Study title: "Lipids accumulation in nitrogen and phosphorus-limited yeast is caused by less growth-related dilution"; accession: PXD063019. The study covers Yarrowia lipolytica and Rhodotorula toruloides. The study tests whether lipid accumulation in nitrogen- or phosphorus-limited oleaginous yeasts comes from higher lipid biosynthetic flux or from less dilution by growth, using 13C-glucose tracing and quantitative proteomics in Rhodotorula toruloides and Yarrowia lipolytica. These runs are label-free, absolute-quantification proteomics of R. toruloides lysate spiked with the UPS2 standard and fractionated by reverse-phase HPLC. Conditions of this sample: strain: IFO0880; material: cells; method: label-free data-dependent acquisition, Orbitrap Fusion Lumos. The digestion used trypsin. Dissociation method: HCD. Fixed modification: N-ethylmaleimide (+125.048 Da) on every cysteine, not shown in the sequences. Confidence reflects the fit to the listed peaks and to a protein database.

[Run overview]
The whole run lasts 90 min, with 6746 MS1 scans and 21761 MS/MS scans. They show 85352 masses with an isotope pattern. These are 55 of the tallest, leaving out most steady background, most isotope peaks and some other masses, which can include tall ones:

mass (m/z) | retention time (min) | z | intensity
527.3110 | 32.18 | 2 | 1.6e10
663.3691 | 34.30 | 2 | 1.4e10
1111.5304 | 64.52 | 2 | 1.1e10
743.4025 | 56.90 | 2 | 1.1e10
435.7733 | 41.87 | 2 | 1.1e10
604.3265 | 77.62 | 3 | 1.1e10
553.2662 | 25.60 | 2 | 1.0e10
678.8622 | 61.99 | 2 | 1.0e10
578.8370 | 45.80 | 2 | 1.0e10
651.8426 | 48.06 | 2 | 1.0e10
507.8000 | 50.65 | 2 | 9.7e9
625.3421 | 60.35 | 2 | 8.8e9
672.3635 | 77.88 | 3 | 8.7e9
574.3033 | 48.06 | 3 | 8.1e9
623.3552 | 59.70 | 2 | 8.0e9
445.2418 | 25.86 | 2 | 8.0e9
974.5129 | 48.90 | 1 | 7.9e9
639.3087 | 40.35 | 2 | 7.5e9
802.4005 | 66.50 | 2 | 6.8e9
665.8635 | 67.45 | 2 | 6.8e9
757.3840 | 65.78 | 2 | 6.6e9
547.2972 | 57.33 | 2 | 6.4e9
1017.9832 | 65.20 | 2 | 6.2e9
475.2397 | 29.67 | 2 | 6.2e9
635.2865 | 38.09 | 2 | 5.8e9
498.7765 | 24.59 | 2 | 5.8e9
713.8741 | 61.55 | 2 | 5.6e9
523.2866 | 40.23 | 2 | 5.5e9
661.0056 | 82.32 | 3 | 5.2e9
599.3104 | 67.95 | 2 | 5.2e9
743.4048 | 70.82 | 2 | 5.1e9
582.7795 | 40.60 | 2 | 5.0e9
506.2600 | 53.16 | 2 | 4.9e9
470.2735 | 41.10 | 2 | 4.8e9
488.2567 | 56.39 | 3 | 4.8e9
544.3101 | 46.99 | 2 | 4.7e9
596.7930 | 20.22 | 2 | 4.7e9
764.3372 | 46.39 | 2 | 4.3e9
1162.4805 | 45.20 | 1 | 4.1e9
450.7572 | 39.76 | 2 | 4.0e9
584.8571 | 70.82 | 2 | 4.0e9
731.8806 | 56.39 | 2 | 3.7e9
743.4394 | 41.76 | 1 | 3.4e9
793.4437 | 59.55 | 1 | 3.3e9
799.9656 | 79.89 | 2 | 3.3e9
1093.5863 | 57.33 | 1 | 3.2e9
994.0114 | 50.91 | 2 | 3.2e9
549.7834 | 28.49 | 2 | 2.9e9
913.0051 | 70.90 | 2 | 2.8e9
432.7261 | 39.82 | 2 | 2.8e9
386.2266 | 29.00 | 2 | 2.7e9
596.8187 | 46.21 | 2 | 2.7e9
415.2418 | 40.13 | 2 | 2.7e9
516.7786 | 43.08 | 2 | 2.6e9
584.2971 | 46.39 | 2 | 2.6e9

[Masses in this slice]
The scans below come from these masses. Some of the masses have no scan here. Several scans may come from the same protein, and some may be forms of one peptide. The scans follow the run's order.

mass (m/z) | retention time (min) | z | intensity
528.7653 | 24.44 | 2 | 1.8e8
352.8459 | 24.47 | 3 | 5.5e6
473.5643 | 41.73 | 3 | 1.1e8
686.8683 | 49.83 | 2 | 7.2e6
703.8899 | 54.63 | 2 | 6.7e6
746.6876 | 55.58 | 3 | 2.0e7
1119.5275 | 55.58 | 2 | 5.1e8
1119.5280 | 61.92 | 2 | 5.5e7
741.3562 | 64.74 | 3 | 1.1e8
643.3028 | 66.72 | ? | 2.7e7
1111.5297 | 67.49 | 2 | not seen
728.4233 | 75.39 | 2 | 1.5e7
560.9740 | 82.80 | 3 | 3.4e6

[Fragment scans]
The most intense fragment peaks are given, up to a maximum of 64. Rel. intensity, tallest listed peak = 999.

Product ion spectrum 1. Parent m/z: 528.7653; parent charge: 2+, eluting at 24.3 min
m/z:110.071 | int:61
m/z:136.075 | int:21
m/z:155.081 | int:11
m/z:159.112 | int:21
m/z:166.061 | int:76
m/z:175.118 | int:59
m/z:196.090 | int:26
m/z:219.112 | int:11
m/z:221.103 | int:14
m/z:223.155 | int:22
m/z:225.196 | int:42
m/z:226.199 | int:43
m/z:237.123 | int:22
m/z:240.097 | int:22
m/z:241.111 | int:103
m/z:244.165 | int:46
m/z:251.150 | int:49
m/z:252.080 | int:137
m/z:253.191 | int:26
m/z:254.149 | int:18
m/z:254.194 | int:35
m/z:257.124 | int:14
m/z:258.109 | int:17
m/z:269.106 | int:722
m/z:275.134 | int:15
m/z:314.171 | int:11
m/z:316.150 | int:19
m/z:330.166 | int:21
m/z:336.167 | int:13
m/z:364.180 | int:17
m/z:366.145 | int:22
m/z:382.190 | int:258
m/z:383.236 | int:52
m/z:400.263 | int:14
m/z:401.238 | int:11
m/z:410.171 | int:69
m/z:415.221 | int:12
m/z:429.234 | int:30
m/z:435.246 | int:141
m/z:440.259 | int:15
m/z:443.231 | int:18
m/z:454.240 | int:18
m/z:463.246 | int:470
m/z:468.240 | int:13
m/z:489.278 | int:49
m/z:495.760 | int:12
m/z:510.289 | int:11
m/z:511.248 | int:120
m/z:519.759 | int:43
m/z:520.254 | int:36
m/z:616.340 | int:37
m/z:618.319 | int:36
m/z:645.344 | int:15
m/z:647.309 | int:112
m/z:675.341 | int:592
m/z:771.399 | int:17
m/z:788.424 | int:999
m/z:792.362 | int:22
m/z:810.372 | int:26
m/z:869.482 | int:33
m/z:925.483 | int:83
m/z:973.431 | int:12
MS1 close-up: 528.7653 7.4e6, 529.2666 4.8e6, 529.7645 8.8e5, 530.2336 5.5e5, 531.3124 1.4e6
Peptide matches:
  MHLGENTVR (confident, 99%)
Identified fragments: Imm-H (110.07) | y1 (175.12) | internal HL-CO (223.16) | a2 (241.11) | internal HL (251.15) | b2 (269.11) | b3-H2O (364.18) | b3 (382.19) | y8-H2O^2 (454.24) | y8^2 (463.25) | y4 (489.28) | precursor-H2O^2 (519.76) | precursor-NH3^2 (520.25) | y5 (618.32) | y6 (675.34) | y7-NH3 (771.40) | y7 (788.42) | y8 (925.48)

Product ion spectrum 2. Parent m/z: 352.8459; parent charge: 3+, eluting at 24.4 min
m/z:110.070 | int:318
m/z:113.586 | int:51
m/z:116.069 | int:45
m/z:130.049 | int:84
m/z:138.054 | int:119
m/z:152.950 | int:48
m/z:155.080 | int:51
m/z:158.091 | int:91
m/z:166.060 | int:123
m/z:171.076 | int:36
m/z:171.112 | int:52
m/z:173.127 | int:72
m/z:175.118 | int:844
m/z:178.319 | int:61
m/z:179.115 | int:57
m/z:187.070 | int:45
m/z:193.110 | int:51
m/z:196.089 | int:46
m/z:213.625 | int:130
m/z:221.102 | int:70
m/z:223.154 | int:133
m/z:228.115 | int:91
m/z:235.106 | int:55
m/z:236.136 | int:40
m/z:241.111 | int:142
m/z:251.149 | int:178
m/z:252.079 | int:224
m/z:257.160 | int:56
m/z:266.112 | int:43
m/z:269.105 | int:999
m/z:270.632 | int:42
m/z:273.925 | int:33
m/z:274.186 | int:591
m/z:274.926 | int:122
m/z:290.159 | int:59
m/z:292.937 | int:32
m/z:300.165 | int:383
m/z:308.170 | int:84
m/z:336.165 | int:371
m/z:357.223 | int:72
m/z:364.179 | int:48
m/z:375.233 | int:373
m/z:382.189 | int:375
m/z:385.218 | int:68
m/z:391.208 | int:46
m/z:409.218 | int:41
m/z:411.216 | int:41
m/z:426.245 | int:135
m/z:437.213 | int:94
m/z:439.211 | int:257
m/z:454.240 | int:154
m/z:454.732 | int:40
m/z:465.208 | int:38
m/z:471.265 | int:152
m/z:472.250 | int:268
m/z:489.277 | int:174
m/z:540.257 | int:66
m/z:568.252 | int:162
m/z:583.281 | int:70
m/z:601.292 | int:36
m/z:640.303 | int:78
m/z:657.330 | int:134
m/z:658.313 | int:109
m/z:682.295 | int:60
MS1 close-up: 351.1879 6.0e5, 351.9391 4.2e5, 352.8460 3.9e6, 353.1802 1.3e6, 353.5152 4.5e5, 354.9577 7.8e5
Same neutral mass as scan 1, in a different charge state and at about the same time. Shared peaks include that scan's b2, b3, y1 and y4.
Peptide matches:
  MHLGENTVR (confident, 99%)
Identified fragments: Imm-H (110.07) | y1-NH3 (158.09) | internal LG (171.11) | y1 (175.12) | y3-H2O^2 (179.12) | internal GE (187.07) | internal HL-CO (223.15) | y4-H2O^2 (236.14) | a2 (241.11) | internal HL (251.15) | y2-NH3 (257.16) | b2 (269.11) | y2 (274.19) | internal HLG (308.17) | y3-H2O (357.22) | b3-H2O (364.18) | y3 (375.23) | b3 (382.19) | a4 (411.22) | internal HLGE (437.21) | b4 (439.21) | y8-H2O^2 (454.24) | y8-NH3^2 (454.73) | y4-H2O (471.27) | y4-NH3 (472.25) | y4 (489.28) | a5 (540.26) | b5 (568.25) | y5-NH3 (601.29) | y6-H2O (657.33) | y6-NH3 (658.31) | b6 (682.30)

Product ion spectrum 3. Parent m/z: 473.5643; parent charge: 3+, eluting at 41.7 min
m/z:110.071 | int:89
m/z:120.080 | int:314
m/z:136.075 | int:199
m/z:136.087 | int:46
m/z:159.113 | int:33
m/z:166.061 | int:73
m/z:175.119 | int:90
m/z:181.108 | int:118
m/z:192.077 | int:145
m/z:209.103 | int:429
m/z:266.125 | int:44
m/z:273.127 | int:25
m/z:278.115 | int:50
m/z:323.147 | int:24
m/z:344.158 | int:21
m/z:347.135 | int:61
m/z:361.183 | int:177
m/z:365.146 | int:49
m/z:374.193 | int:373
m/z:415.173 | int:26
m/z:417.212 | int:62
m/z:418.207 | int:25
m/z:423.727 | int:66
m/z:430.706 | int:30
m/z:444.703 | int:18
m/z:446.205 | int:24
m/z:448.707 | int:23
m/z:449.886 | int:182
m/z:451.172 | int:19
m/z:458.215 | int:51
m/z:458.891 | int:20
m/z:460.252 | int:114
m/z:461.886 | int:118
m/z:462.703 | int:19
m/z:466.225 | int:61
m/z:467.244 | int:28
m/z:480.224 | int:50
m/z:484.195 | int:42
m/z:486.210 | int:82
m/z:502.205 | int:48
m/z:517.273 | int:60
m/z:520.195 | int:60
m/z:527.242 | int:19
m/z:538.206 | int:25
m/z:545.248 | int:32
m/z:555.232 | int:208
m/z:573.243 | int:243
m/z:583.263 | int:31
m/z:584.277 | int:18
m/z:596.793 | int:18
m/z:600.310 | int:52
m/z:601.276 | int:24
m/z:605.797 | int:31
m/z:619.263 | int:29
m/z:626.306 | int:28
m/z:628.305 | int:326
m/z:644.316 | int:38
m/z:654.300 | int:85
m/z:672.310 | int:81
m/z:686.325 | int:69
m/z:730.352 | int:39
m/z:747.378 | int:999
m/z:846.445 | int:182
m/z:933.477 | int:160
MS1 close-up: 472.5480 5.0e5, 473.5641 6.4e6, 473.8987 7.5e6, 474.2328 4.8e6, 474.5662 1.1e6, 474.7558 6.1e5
Peptide matches:
  AHGGYSVFT(-18.01)GVGER (probable, 90%)
Identified fragments: Imm-H (110.07) | Imm-F (120.08) | Imm-Y (136.08) | y1 (175.12) | a2 (181.11) | b2 (209.10) | b3 (266.13) | internal GGY (278.12) | b4 (323.15) | y3-NH3 (344.16) | y3 (361.18) | internal GGYS (365.15) | y7^2 (374.19) | internal HGGY (415.17) | internal SVFT(-18.01) (417.21) | y8^2 (423.73) | y13^3 (449.89) | a5 (458.22) | y4 (460.25) | y9^2 (467.24) | b10^2 (480.22) | b5 (486.21) | y5 (517.27) | a6 (545.25) | b6-H2O (555.23) | b6 (573.24) | y12-H2O^2 (596.79) | y6 (600.31) | y12^2 (605.80) | a7 (644.32) | b7-H2O (654.30) | b7 (672.31) | y7-NH3 (730.35) | y7 (747.38) | y8 (846.45) | y9 (933.48)

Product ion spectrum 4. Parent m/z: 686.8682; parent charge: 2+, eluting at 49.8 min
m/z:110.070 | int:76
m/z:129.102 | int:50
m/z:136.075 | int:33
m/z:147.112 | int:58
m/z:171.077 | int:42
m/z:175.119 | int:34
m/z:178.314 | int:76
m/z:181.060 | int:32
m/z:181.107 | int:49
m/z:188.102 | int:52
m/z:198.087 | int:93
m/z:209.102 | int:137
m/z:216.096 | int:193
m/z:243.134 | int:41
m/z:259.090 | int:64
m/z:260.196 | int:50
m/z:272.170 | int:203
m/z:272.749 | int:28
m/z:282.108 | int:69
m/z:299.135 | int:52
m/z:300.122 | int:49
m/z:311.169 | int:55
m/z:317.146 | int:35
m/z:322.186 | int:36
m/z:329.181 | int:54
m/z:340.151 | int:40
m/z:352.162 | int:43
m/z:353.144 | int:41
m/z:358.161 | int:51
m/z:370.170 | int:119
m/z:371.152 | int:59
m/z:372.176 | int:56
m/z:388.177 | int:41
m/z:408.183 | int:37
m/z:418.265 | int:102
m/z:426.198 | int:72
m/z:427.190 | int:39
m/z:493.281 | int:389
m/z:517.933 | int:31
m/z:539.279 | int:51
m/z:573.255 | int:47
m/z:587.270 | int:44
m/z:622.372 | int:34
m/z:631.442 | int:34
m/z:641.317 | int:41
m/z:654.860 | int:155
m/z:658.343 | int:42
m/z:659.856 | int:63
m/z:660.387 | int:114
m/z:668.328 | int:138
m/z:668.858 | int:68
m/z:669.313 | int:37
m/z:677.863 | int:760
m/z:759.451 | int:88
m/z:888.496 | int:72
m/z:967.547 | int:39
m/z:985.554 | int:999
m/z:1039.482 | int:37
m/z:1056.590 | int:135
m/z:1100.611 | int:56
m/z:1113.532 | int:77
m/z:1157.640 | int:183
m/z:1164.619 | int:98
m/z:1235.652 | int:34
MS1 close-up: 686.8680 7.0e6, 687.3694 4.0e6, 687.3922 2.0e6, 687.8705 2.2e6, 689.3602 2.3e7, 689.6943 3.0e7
Peptide matches:
  QSTAPEVLETGIK (confident, 99%)
Identified fragments: y1-H2O (129.10) | y1 (147.11) | a2 (188.10) | b2-H2O (198.09) | b2 (216.10) | internal LE (243.13) | y2 (260.20) | b3-H2O (299.14) | b3-NH3 (300.12) | b3 (317.15) | y6-NH3^2 (322.19) | b4-H2O (370.17) | b4-NH3 (371.15) | b4 (388.18) | y4 (418.27) | y9^2 (493.28) | y6 (660.39) | precursor-H2O^2 (677.86) | y7 (759.45) | y8 (888.50) | y9-H2O (967.55) | y9 (985.55) | b10-NH3 (1039.48) | y10 (1056.59) | b11 (1113.53) | y11 (1157.64)

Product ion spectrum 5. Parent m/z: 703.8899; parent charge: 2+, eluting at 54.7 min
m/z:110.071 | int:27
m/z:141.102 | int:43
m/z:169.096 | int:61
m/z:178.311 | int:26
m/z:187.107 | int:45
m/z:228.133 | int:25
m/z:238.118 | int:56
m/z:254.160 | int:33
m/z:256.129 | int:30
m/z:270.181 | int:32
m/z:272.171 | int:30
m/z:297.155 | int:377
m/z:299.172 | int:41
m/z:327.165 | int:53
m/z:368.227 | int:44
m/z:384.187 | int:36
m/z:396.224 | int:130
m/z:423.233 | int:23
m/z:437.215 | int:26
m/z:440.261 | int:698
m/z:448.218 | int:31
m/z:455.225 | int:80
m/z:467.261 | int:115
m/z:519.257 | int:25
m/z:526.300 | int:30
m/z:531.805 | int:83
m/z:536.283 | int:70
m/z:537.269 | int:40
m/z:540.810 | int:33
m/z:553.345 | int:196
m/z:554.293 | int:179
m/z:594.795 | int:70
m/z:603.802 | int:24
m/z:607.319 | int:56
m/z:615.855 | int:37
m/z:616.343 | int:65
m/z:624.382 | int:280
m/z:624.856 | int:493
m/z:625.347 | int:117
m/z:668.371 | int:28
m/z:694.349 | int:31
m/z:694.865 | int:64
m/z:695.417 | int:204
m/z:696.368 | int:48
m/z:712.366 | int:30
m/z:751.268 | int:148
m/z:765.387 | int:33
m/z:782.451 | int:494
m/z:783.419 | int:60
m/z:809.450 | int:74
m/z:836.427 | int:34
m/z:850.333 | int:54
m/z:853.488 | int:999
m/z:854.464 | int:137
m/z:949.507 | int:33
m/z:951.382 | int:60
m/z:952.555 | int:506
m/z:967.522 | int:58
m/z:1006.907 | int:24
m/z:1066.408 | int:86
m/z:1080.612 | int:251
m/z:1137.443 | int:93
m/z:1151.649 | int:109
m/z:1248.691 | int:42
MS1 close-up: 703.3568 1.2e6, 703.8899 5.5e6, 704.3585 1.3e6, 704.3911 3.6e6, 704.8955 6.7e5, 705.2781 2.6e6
Peptide matches:
  ASPAQVASAALPRPA (possible, 50%)
  ASPAQVASAAIPRPA (possible, 50%)
I/L variants: identical fragment masses.
Identified fragments under the best match: y2-H2O (169.10) | y2 (187.11) | a3 (228.13) | b3-H2O (238.12) | internal PR (254.16) | b3 (256.13) | internal PAQ (297.16) | a4 (299.17) | b4 (327.17) | internal SPAQ (384.19) | internal PAQV (396.22) | y4-NH3 (423.23) | b5-H2O (437.22) | y4 (440.26) | b5 (455.23) | internal PAQVA (467.26) | a6 (526.30) | y11-H2O^2 (531.81) | b6-H2O (536.28) | b6-NH3 (537.27) | y11^2 (540.81) | y5 (553.35) | b6 (554.29) | b7-H2O (607.32) | y13-H2O^2 (615.86) | y13-NH3^2 (616.34) | y6 (624.38) | y13^2 (624.86) | y14^2 (668.37) | b8-H2O (694.35) | y7 (695.42) | b8 (712.37) | b9-H2O (765.39) | y8 (782.45) | b10-H2O (836.43) | y9 (853.49) | b11-H2O (949.51) | y10 (952.56) | b11 (967.52) | y11 (1080.61) | y12 (1151.65)

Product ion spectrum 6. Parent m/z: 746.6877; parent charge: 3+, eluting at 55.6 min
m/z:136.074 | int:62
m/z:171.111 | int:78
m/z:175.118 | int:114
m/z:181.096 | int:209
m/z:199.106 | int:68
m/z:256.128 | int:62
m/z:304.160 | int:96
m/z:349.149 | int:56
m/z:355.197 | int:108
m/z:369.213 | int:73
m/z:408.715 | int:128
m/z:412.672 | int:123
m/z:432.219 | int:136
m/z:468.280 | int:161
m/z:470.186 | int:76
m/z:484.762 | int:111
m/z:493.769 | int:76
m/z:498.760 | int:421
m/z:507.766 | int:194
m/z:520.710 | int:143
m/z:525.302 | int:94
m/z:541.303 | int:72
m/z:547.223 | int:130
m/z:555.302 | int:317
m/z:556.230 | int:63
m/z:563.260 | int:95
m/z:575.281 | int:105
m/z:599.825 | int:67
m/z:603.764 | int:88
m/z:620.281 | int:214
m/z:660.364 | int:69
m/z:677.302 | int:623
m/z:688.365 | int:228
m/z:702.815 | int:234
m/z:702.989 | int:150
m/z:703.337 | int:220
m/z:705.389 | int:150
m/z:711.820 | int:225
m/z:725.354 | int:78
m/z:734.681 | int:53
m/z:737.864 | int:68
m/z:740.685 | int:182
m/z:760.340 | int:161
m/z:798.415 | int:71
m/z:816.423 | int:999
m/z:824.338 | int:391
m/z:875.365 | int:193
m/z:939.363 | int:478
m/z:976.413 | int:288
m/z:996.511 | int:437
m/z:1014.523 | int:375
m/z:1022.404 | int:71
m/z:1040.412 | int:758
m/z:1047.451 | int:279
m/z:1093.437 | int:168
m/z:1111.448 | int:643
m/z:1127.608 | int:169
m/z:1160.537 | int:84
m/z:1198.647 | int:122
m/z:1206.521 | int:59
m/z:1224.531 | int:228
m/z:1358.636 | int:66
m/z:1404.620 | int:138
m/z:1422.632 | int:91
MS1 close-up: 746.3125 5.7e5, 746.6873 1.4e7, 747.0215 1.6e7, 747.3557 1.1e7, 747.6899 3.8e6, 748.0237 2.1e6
Peptide matches:
  IPSAVGYQPTLATDM(+15.99)GGMQER (confident, 98%)
Identified fragments: Imm-Y (136.07) | internal AV (171.11) | y1 (175.12) | internal PT-H2O (181.10) | internal PT (199.11) | internal PSA (256.13) | y2 (304.16) | internal GYQ (349.15) | internal PSAV (355.20) | b4 (369.21) | y7^2 (412.67) | y3 (432.22) | b5 (468.28) | y8^2 (470.19) | y9^2 (520.71) | b6 (525.30) | y10-H2O^2 (547.22) | y10^2 (556.23) | y4 (563.26) | internal PSAVGY (575.28) | y11-H2O^2 (603.76) | y5 (620.28) | y6 (677.30) | b7 (688.37) | y13-H2O^2 (702.82) | y13^2 (711.82) | precursor-CH4SO^3 (725.35) | precursor-H2O^3 (740.69) | y7-CH4SO (760.34) | b8-H2O (798.42) | b8 (816.42) | y7 (824.34) | y8-CH4SO (875.37) | y8 (939.36) | y9-CH4SO (976.41) | b10-H2O (996.51) | b10 (1014.52) | y9-H2O (1022.40) | y9 (1040.41) | y10-CH4SO (1047.45) | y10-H2O (1093.44) | y10 (1111.45) | b11 (1127.61) | y11-CH4SO (1160.54) | b12 (1198.65) | y11-H2O (1206.52) | y11 (1224.53) | y13-CH4SO (1358.64) | y13-H2O (1404.62) | y13 (1422.63)

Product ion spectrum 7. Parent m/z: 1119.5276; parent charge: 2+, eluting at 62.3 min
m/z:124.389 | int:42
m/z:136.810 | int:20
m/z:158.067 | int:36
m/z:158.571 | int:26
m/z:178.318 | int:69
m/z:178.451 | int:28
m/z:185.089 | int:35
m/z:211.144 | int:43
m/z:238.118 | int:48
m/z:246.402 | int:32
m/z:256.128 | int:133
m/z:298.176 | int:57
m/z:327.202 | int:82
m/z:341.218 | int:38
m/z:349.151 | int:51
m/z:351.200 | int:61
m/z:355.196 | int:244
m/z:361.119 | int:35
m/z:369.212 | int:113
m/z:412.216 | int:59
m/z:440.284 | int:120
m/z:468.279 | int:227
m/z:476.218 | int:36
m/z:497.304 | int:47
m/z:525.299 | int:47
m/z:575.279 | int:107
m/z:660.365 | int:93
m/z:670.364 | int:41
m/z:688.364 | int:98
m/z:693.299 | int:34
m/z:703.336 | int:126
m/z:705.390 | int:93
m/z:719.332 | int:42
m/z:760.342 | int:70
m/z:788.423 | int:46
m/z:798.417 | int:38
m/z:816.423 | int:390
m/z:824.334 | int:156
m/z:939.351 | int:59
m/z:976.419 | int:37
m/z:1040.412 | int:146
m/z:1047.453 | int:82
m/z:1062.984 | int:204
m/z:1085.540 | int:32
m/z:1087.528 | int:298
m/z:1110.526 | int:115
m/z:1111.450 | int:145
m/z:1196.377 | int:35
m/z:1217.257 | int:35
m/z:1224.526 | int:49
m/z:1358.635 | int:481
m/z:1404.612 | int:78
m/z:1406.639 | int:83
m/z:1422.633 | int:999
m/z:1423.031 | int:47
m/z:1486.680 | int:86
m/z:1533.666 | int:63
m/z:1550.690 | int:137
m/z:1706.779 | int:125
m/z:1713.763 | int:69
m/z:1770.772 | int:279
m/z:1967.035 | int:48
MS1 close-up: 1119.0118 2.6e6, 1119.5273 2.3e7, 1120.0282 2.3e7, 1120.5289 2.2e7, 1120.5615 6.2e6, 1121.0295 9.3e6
The same neutral mass as scan 6, in a different charge state, but 7 min later. A modification may sit on another residue here, which would move the fragments between the two sites. Shared peaks include that scan's b6, b7, b8, y7, y9, y10, y11 and y13.
Peptide matches:
  IPSAVGYQPTLATDMGGM(+15.99)QER (probable, 95%)
  IPSAVGYQPTLATDM(+15.99)GGMQER (unlikely, 5%)
The site of the modification is ambiguous.
Identified fragments under the best match: b2 (211.14) | internal PSA-H2O (238.12) | internal PSA (256.13) | b3 (298.18) | a4 (341.22) | internal GYQ (349.15) | b4-H2O (351.20) | internal PSAV (355.20) | internal DMGG (361.12) | b4 (369.21) | internal PSAVG (412.22) | a5 (440.28) | b5 (468.28) | a6 (497.30) | b6 (525.30) | internal PSAVGY (575.28) | b7 (688.36) | y6 (693.30) | y7-CH4SO (760.34) | a8 (788.42) | b8-H2O (798.42) | b8 (816.42) | y7 (824.33) | y9-CH4SO (976.42) | y9 (1040.41) | y10-CH4SO (1047.45) | y20^2 (1062.98) | precursor-CH4SO^2 (1087.53) | precursor-H2O^2 (1110.53) | y10 (1111.45) | y11 (1224.53) | y13-CH4SO (1358.64) | y13-H2O (1404.61) | y13 (1422.63) | y14-NH3 (1533.67) | y14 (1550.69) | y16-CH4SO (1706.78) | y15 (1713.76) | y16 (1770.77)

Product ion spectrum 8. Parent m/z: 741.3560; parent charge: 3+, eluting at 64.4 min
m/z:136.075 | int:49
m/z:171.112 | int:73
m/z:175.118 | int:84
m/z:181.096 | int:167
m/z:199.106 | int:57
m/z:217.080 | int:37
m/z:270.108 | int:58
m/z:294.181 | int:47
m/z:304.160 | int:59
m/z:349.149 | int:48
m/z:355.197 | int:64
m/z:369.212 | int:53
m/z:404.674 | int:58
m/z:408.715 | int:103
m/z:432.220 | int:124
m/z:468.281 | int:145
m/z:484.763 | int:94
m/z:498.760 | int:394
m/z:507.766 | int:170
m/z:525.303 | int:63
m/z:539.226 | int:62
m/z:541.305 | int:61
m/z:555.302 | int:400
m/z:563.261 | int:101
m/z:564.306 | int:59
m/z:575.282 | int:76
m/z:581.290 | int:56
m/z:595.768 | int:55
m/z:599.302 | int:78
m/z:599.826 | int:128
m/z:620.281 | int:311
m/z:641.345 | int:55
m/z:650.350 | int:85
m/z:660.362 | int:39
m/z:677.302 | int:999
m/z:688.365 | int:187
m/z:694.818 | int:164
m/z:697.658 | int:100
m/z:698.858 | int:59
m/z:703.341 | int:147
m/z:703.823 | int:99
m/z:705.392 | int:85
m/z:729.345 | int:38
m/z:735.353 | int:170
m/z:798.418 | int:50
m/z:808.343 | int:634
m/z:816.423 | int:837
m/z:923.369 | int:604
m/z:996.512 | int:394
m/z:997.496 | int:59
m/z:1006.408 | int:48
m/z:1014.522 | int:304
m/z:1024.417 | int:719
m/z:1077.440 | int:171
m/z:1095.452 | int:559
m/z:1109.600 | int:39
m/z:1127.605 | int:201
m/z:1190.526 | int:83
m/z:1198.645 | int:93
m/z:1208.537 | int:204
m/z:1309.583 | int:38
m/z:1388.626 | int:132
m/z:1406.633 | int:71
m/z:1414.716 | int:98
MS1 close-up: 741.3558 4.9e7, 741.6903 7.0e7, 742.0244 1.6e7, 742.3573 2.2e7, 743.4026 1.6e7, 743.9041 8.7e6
Relative to scan 7, the neutral mass is about 15.99 Da lighter. The peaks in common include scan 7's b4, b5, b6, b7 and b8. Shifted by that mass: scan 7's y6 to 677.30, y7 to 808.34, y9 to 1024.42, y10 to 1095.45, y11 to 1208.54.
Peptide matches:
  IPSAVGYQPTLATDMGGMQER (probable, 90%)
  PISAVGYQPTLATDMGGMQER (unlikely, 5%)
These differ by one swap of neighbours.
Identified fragments under the best match: Imm-Y (136.08) | internal AV (171.11) | y1 (175.12) | internal PT-H2O (181.10) | internal PT (199.11) | internal TD (217.08) | y2 (304.16) | internal GYQ (349.15) | internal PSAV (355.20) | b4 (369.21) | y7^2 (404.67) | y3 (432.22) | b5 (468.28) | b6 (525.30) | y10-H2O^2 (539.23) | y4 (563.26) | internal PSAVGY (575.28) | y11-H2O^2 (595.77) | internal PTLATD (599.30) | y5 (620.28) | y6 (677.30) | b7 (688.37) | y13-H2O^2 (694.82) | y13^2 (703.82) | precursor-H2O^3 (735.35) | b8-H2O (798.42) | y7 (808.34) | b8 (816.42) | y8 (923.37) | b10-H2O (996.51) | b10-NH3 (997.50) | y9-H2O (1006.41) | b10 (1014.52) | y9 (1024.42) | y10-H2O (1077.44) | y10 (1095.45) | b11-H2O (1109.60) | b11 (1127.61) | y11-H2O (1190.53) | b12 (1198.65) | y11 (1208.54) | y12 (1309.58) | y13-H2O (1388.63) | y13 (1406.63) | b14 (1414.72)

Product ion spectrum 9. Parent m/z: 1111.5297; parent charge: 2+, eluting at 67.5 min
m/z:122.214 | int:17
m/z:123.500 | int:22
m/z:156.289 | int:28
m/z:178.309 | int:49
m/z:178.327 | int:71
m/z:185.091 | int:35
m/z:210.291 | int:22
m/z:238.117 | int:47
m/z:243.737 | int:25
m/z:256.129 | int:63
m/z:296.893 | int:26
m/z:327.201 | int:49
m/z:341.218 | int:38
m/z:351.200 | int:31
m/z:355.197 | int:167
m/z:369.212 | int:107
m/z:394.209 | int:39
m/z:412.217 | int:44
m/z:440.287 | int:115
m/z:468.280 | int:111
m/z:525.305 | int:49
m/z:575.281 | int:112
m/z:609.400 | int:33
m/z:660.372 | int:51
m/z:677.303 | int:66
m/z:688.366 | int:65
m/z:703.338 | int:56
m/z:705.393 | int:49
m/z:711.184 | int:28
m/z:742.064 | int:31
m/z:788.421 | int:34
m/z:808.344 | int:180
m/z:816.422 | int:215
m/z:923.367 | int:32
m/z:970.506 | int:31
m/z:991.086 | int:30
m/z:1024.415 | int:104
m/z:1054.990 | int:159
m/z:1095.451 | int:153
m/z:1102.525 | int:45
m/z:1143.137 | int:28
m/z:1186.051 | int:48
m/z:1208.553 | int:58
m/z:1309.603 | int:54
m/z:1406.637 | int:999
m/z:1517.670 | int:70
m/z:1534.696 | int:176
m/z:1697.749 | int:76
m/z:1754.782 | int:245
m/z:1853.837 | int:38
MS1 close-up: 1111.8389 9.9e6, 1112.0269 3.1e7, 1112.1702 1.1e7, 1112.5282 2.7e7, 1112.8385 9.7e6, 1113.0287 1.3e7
Same neutral mass as scan 8, at another charge, but 3 min later. The peaks in common include that scan's b7, b8, y6, y7, y8, y9, y10 and y13.
Peptide matches:
  IPSAVGYQPTLATDMGGMQER (confident, 99%)
Identified fragments: internal PS (185.09) | internal PSA-H2O (238.12) | internal PSA (256.13) | a4 (341.22) | b4-H2O (351.20) | internal PSAV (355.20) | b4 (369.21) | internal PSAVG (412.22) | a5 (440.29) | b5 (468.28) | b6 (525.31) | internal PSAVGY (575.28) | a7 (660.37) | y6 (677.30) | b7 (688.37) | y7 (808.34) | b8 (816.42) | y8 (923.37) | y9 (1024.42) | y20^2 (1054.99) | y10 (1095.45) | precursor-H2O^2 (1102.53) | y13 (1406.64) | y14-NH3 (1517.67) | y14 (1534.70) | y15 (1697.75) | y16 (1754.78) | y17 (1853.84)

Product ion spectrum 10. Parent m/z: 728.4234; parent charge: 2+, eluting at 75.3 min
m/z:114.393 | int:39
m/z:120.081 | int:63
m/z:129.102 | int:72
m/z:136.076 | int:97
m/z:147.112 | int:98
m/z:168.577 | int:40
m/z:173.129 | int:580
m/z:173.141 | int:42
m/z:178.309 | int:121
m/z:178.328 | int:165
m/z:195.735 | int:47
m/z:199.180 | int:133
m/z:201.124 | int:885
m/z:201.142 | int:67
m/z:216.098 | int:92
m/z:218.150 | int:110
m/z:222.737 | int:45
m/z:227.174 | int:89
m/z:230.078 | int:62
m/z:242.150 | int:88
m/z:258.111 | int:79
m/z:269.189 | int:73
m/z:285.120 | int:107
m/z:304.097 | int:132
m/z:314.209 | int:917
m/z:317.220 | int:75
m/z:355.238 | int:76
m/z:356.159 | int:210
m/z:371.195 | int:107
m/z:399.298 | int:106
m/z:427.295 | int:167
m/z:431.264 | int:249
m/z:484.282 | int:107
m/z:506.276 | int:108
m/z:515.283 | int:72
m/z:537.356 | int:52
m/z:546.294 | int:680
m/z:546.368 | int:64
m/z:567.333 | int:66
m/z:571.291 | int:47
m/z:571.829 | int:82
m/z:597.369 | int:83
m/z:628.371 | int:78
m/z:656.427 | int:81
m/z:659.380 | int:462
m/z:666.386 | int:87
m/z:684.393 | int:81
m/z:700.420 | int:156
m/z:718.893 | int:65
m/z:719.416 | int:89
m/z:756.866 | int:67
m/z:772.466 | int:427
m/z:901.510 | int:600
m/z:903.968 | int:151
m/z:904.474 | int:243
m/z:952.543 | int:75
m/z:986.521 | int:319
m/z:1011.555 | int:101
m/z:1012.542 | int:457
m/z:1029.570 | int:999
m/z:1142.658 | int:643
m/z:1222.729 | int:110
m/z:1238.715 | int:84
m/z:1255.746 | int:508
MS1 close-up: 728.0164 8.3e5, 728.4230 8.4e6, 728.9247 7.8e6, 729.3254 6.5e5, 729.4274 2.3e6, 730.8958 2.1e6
Peptide matches:
  TVLIQELIN(+0.98)NVAK (confident, 98%)
Identified fragments: y1-H2O (129.10) | y1 (147.11) | a2 (173.13) | b2 (201.12) | y2 (218.15) | internal N(+0.98)N (230.08) | internal IQ (242.15) | internal QE (258.11) | b3 (314.21) | y3 (317.22) | internal LIQ (355.24) | internal IQE (371.20) | a4 (399.30) | b4 (427.30) | y4 (431.26) | internal LIQE (484.28) | y9-H2O^2 (506.28) | y9^2 (515.28) | y5 (546.29) | y10^2 (571.83) | y11^2 (628.37) | y6 (659.38) | b6-H2O (666.39) | b6 (684.39) | precursor-H2O^2 (719.42) | y7 (772.47) | y8 (901.51) | y9-H2O (1011.56) | y9-NH3 (1012.54) | y9 (1029.57) | y10 (1142.66) | b11 (1238.72) | y11 (1255.75)

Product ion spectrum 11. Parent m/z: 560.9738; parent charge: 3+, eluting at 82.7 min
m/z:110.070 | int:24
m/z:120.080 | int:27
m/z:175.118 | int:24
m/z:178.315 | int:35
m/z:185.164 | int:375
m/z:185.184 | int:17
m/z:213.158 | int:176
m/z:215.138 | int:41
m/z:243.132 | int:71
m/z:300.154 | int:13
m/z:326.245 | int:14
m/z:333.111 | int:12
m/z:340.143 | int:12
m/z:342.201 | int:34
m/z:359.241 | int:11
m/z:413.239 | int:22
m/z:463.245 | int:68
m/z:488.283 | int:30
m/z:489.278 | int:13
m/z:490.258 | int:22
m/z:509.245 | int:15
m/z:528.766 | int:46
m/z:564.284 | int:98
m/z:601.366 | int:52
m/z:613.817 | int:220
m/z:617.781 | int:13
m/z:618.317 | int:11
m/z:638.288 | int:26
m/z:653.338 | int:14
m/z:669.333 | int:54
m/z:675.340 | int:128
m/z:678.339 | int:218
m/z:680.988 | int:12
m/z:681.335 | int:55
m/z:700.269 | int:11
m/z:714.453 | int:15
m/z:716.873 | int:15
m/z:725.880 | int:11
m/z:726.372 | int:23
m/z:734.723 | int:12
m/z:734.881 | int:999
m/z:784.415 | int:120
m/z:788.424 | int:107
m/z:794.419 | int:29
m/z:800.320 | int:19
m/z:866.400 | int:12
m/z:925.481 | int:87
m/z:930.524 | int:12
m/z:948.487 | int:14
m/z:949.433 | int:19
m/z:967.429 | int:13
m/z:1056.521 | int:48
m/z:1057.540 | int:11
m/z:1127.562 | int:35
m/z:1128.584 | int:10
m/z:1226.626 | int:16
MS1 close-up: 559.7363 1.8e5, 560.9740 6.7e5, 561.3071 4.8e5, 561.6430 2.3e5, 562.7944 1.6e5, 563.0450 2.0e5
Relative to scan 1, the neutral mass is about 624.38 Da heavier. Recurring here: scan 1's y1, y4, y5, y6, y7, y8 and y8^2.
Peptide matches:
  LVLEVAMHLGENTVR (confident, 99%)
Identified fragments: Imm-H (110.07) | y1 (175.12) | a2 (185.16) | b2 (213.16) | internal LE-CO (215.14) | internal LE (243.13) | internal EVA (300.15) | b3 (326.25) | internal AMH (340.14) | internal VLE (342.20) | internal LEVA (413.24) | y8^2 (463.25) | y4 (489.28) | y13^3 (490.26) | y9^2 (528.77) | y10^2 (564.28) | y11^2 (613.82) | y5 (618.32) | y12-H2O^2 (669.33) | y6 (675.34) | y12^2 (678.34) | y13-H2O^2 (725.88) | y13-NH3^2 (726.37) | y13^2 (734.88) | y14^2 (784.42) | y7 (788.42) | y8 (925.48) | y9 (1056.52) | y10 (1127.56) | y11 (1226.63)

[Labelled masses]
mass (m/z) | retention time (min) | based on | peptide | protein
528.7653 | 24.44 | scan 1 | MHLGENTVR | ATP synthase subunit beta (A0A061BL56)
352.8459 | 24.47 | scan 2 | MHLGENTVR | ATP synthase subunit beta (A0A061BL56)
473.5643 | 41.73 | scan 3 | AHGGYSVFT(-18.01)GVGER | ATP synthase subunit beta (A0A061BL56)
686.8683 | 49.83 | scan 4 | QSTAPEVLETGIK | ATP synthase subunit beta (A0A061BL56)
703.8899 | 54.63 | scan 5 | ASPAQVASAALPRPA (I or L uncertain) | ATP synthase subunit beta (A0A061BL56)
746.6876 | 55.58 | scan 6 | IPSAVGYQPTLATDM(+15.99)GGMQER | ATP synthase subunit beta (A0A061BL56)
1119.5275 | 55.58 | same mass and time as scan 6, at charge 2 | IPSAVGYQPTLATDM(+15.99)GGMQER | ATP synthase subunit beta (A0A061BL56)
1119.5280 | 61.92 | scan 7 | IPSAVGYQPTLATDMGGM(+15.99)QER (site uncertain) | ATP synthase subunit beta (A0A061BL56)
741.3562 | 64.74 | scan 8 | IPSAVGYQPTLATDMGGMQER | ATP synthase subunit beta (A0A061BL56)
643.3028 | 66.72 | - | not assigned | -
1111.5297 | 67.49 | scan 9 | IPSAVGYQPTLATDMGGMQER | ATP synthase subunit beta (A0A061BL56)
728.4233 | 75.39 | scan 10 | TVLIQELIN(+0.98)NVAK | ATP synthase subunit beta (A0A061BL56)
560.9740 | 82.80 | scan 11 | LVLEVAMHLGENTVR | ATP synthase subunit beta (A0A061BL56)

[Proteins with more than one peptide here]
- Scans 1, 2, 3, 4, 5, 6, 7, 8, 9, 10 and 11: 7 peptides of ATP synthase subunit beta (RHTO0S_15e02234g, A0A061BL56). These scans cover residues 35-49, 103-117, 184-196, 221-247 and 333-353 of its 539 residues.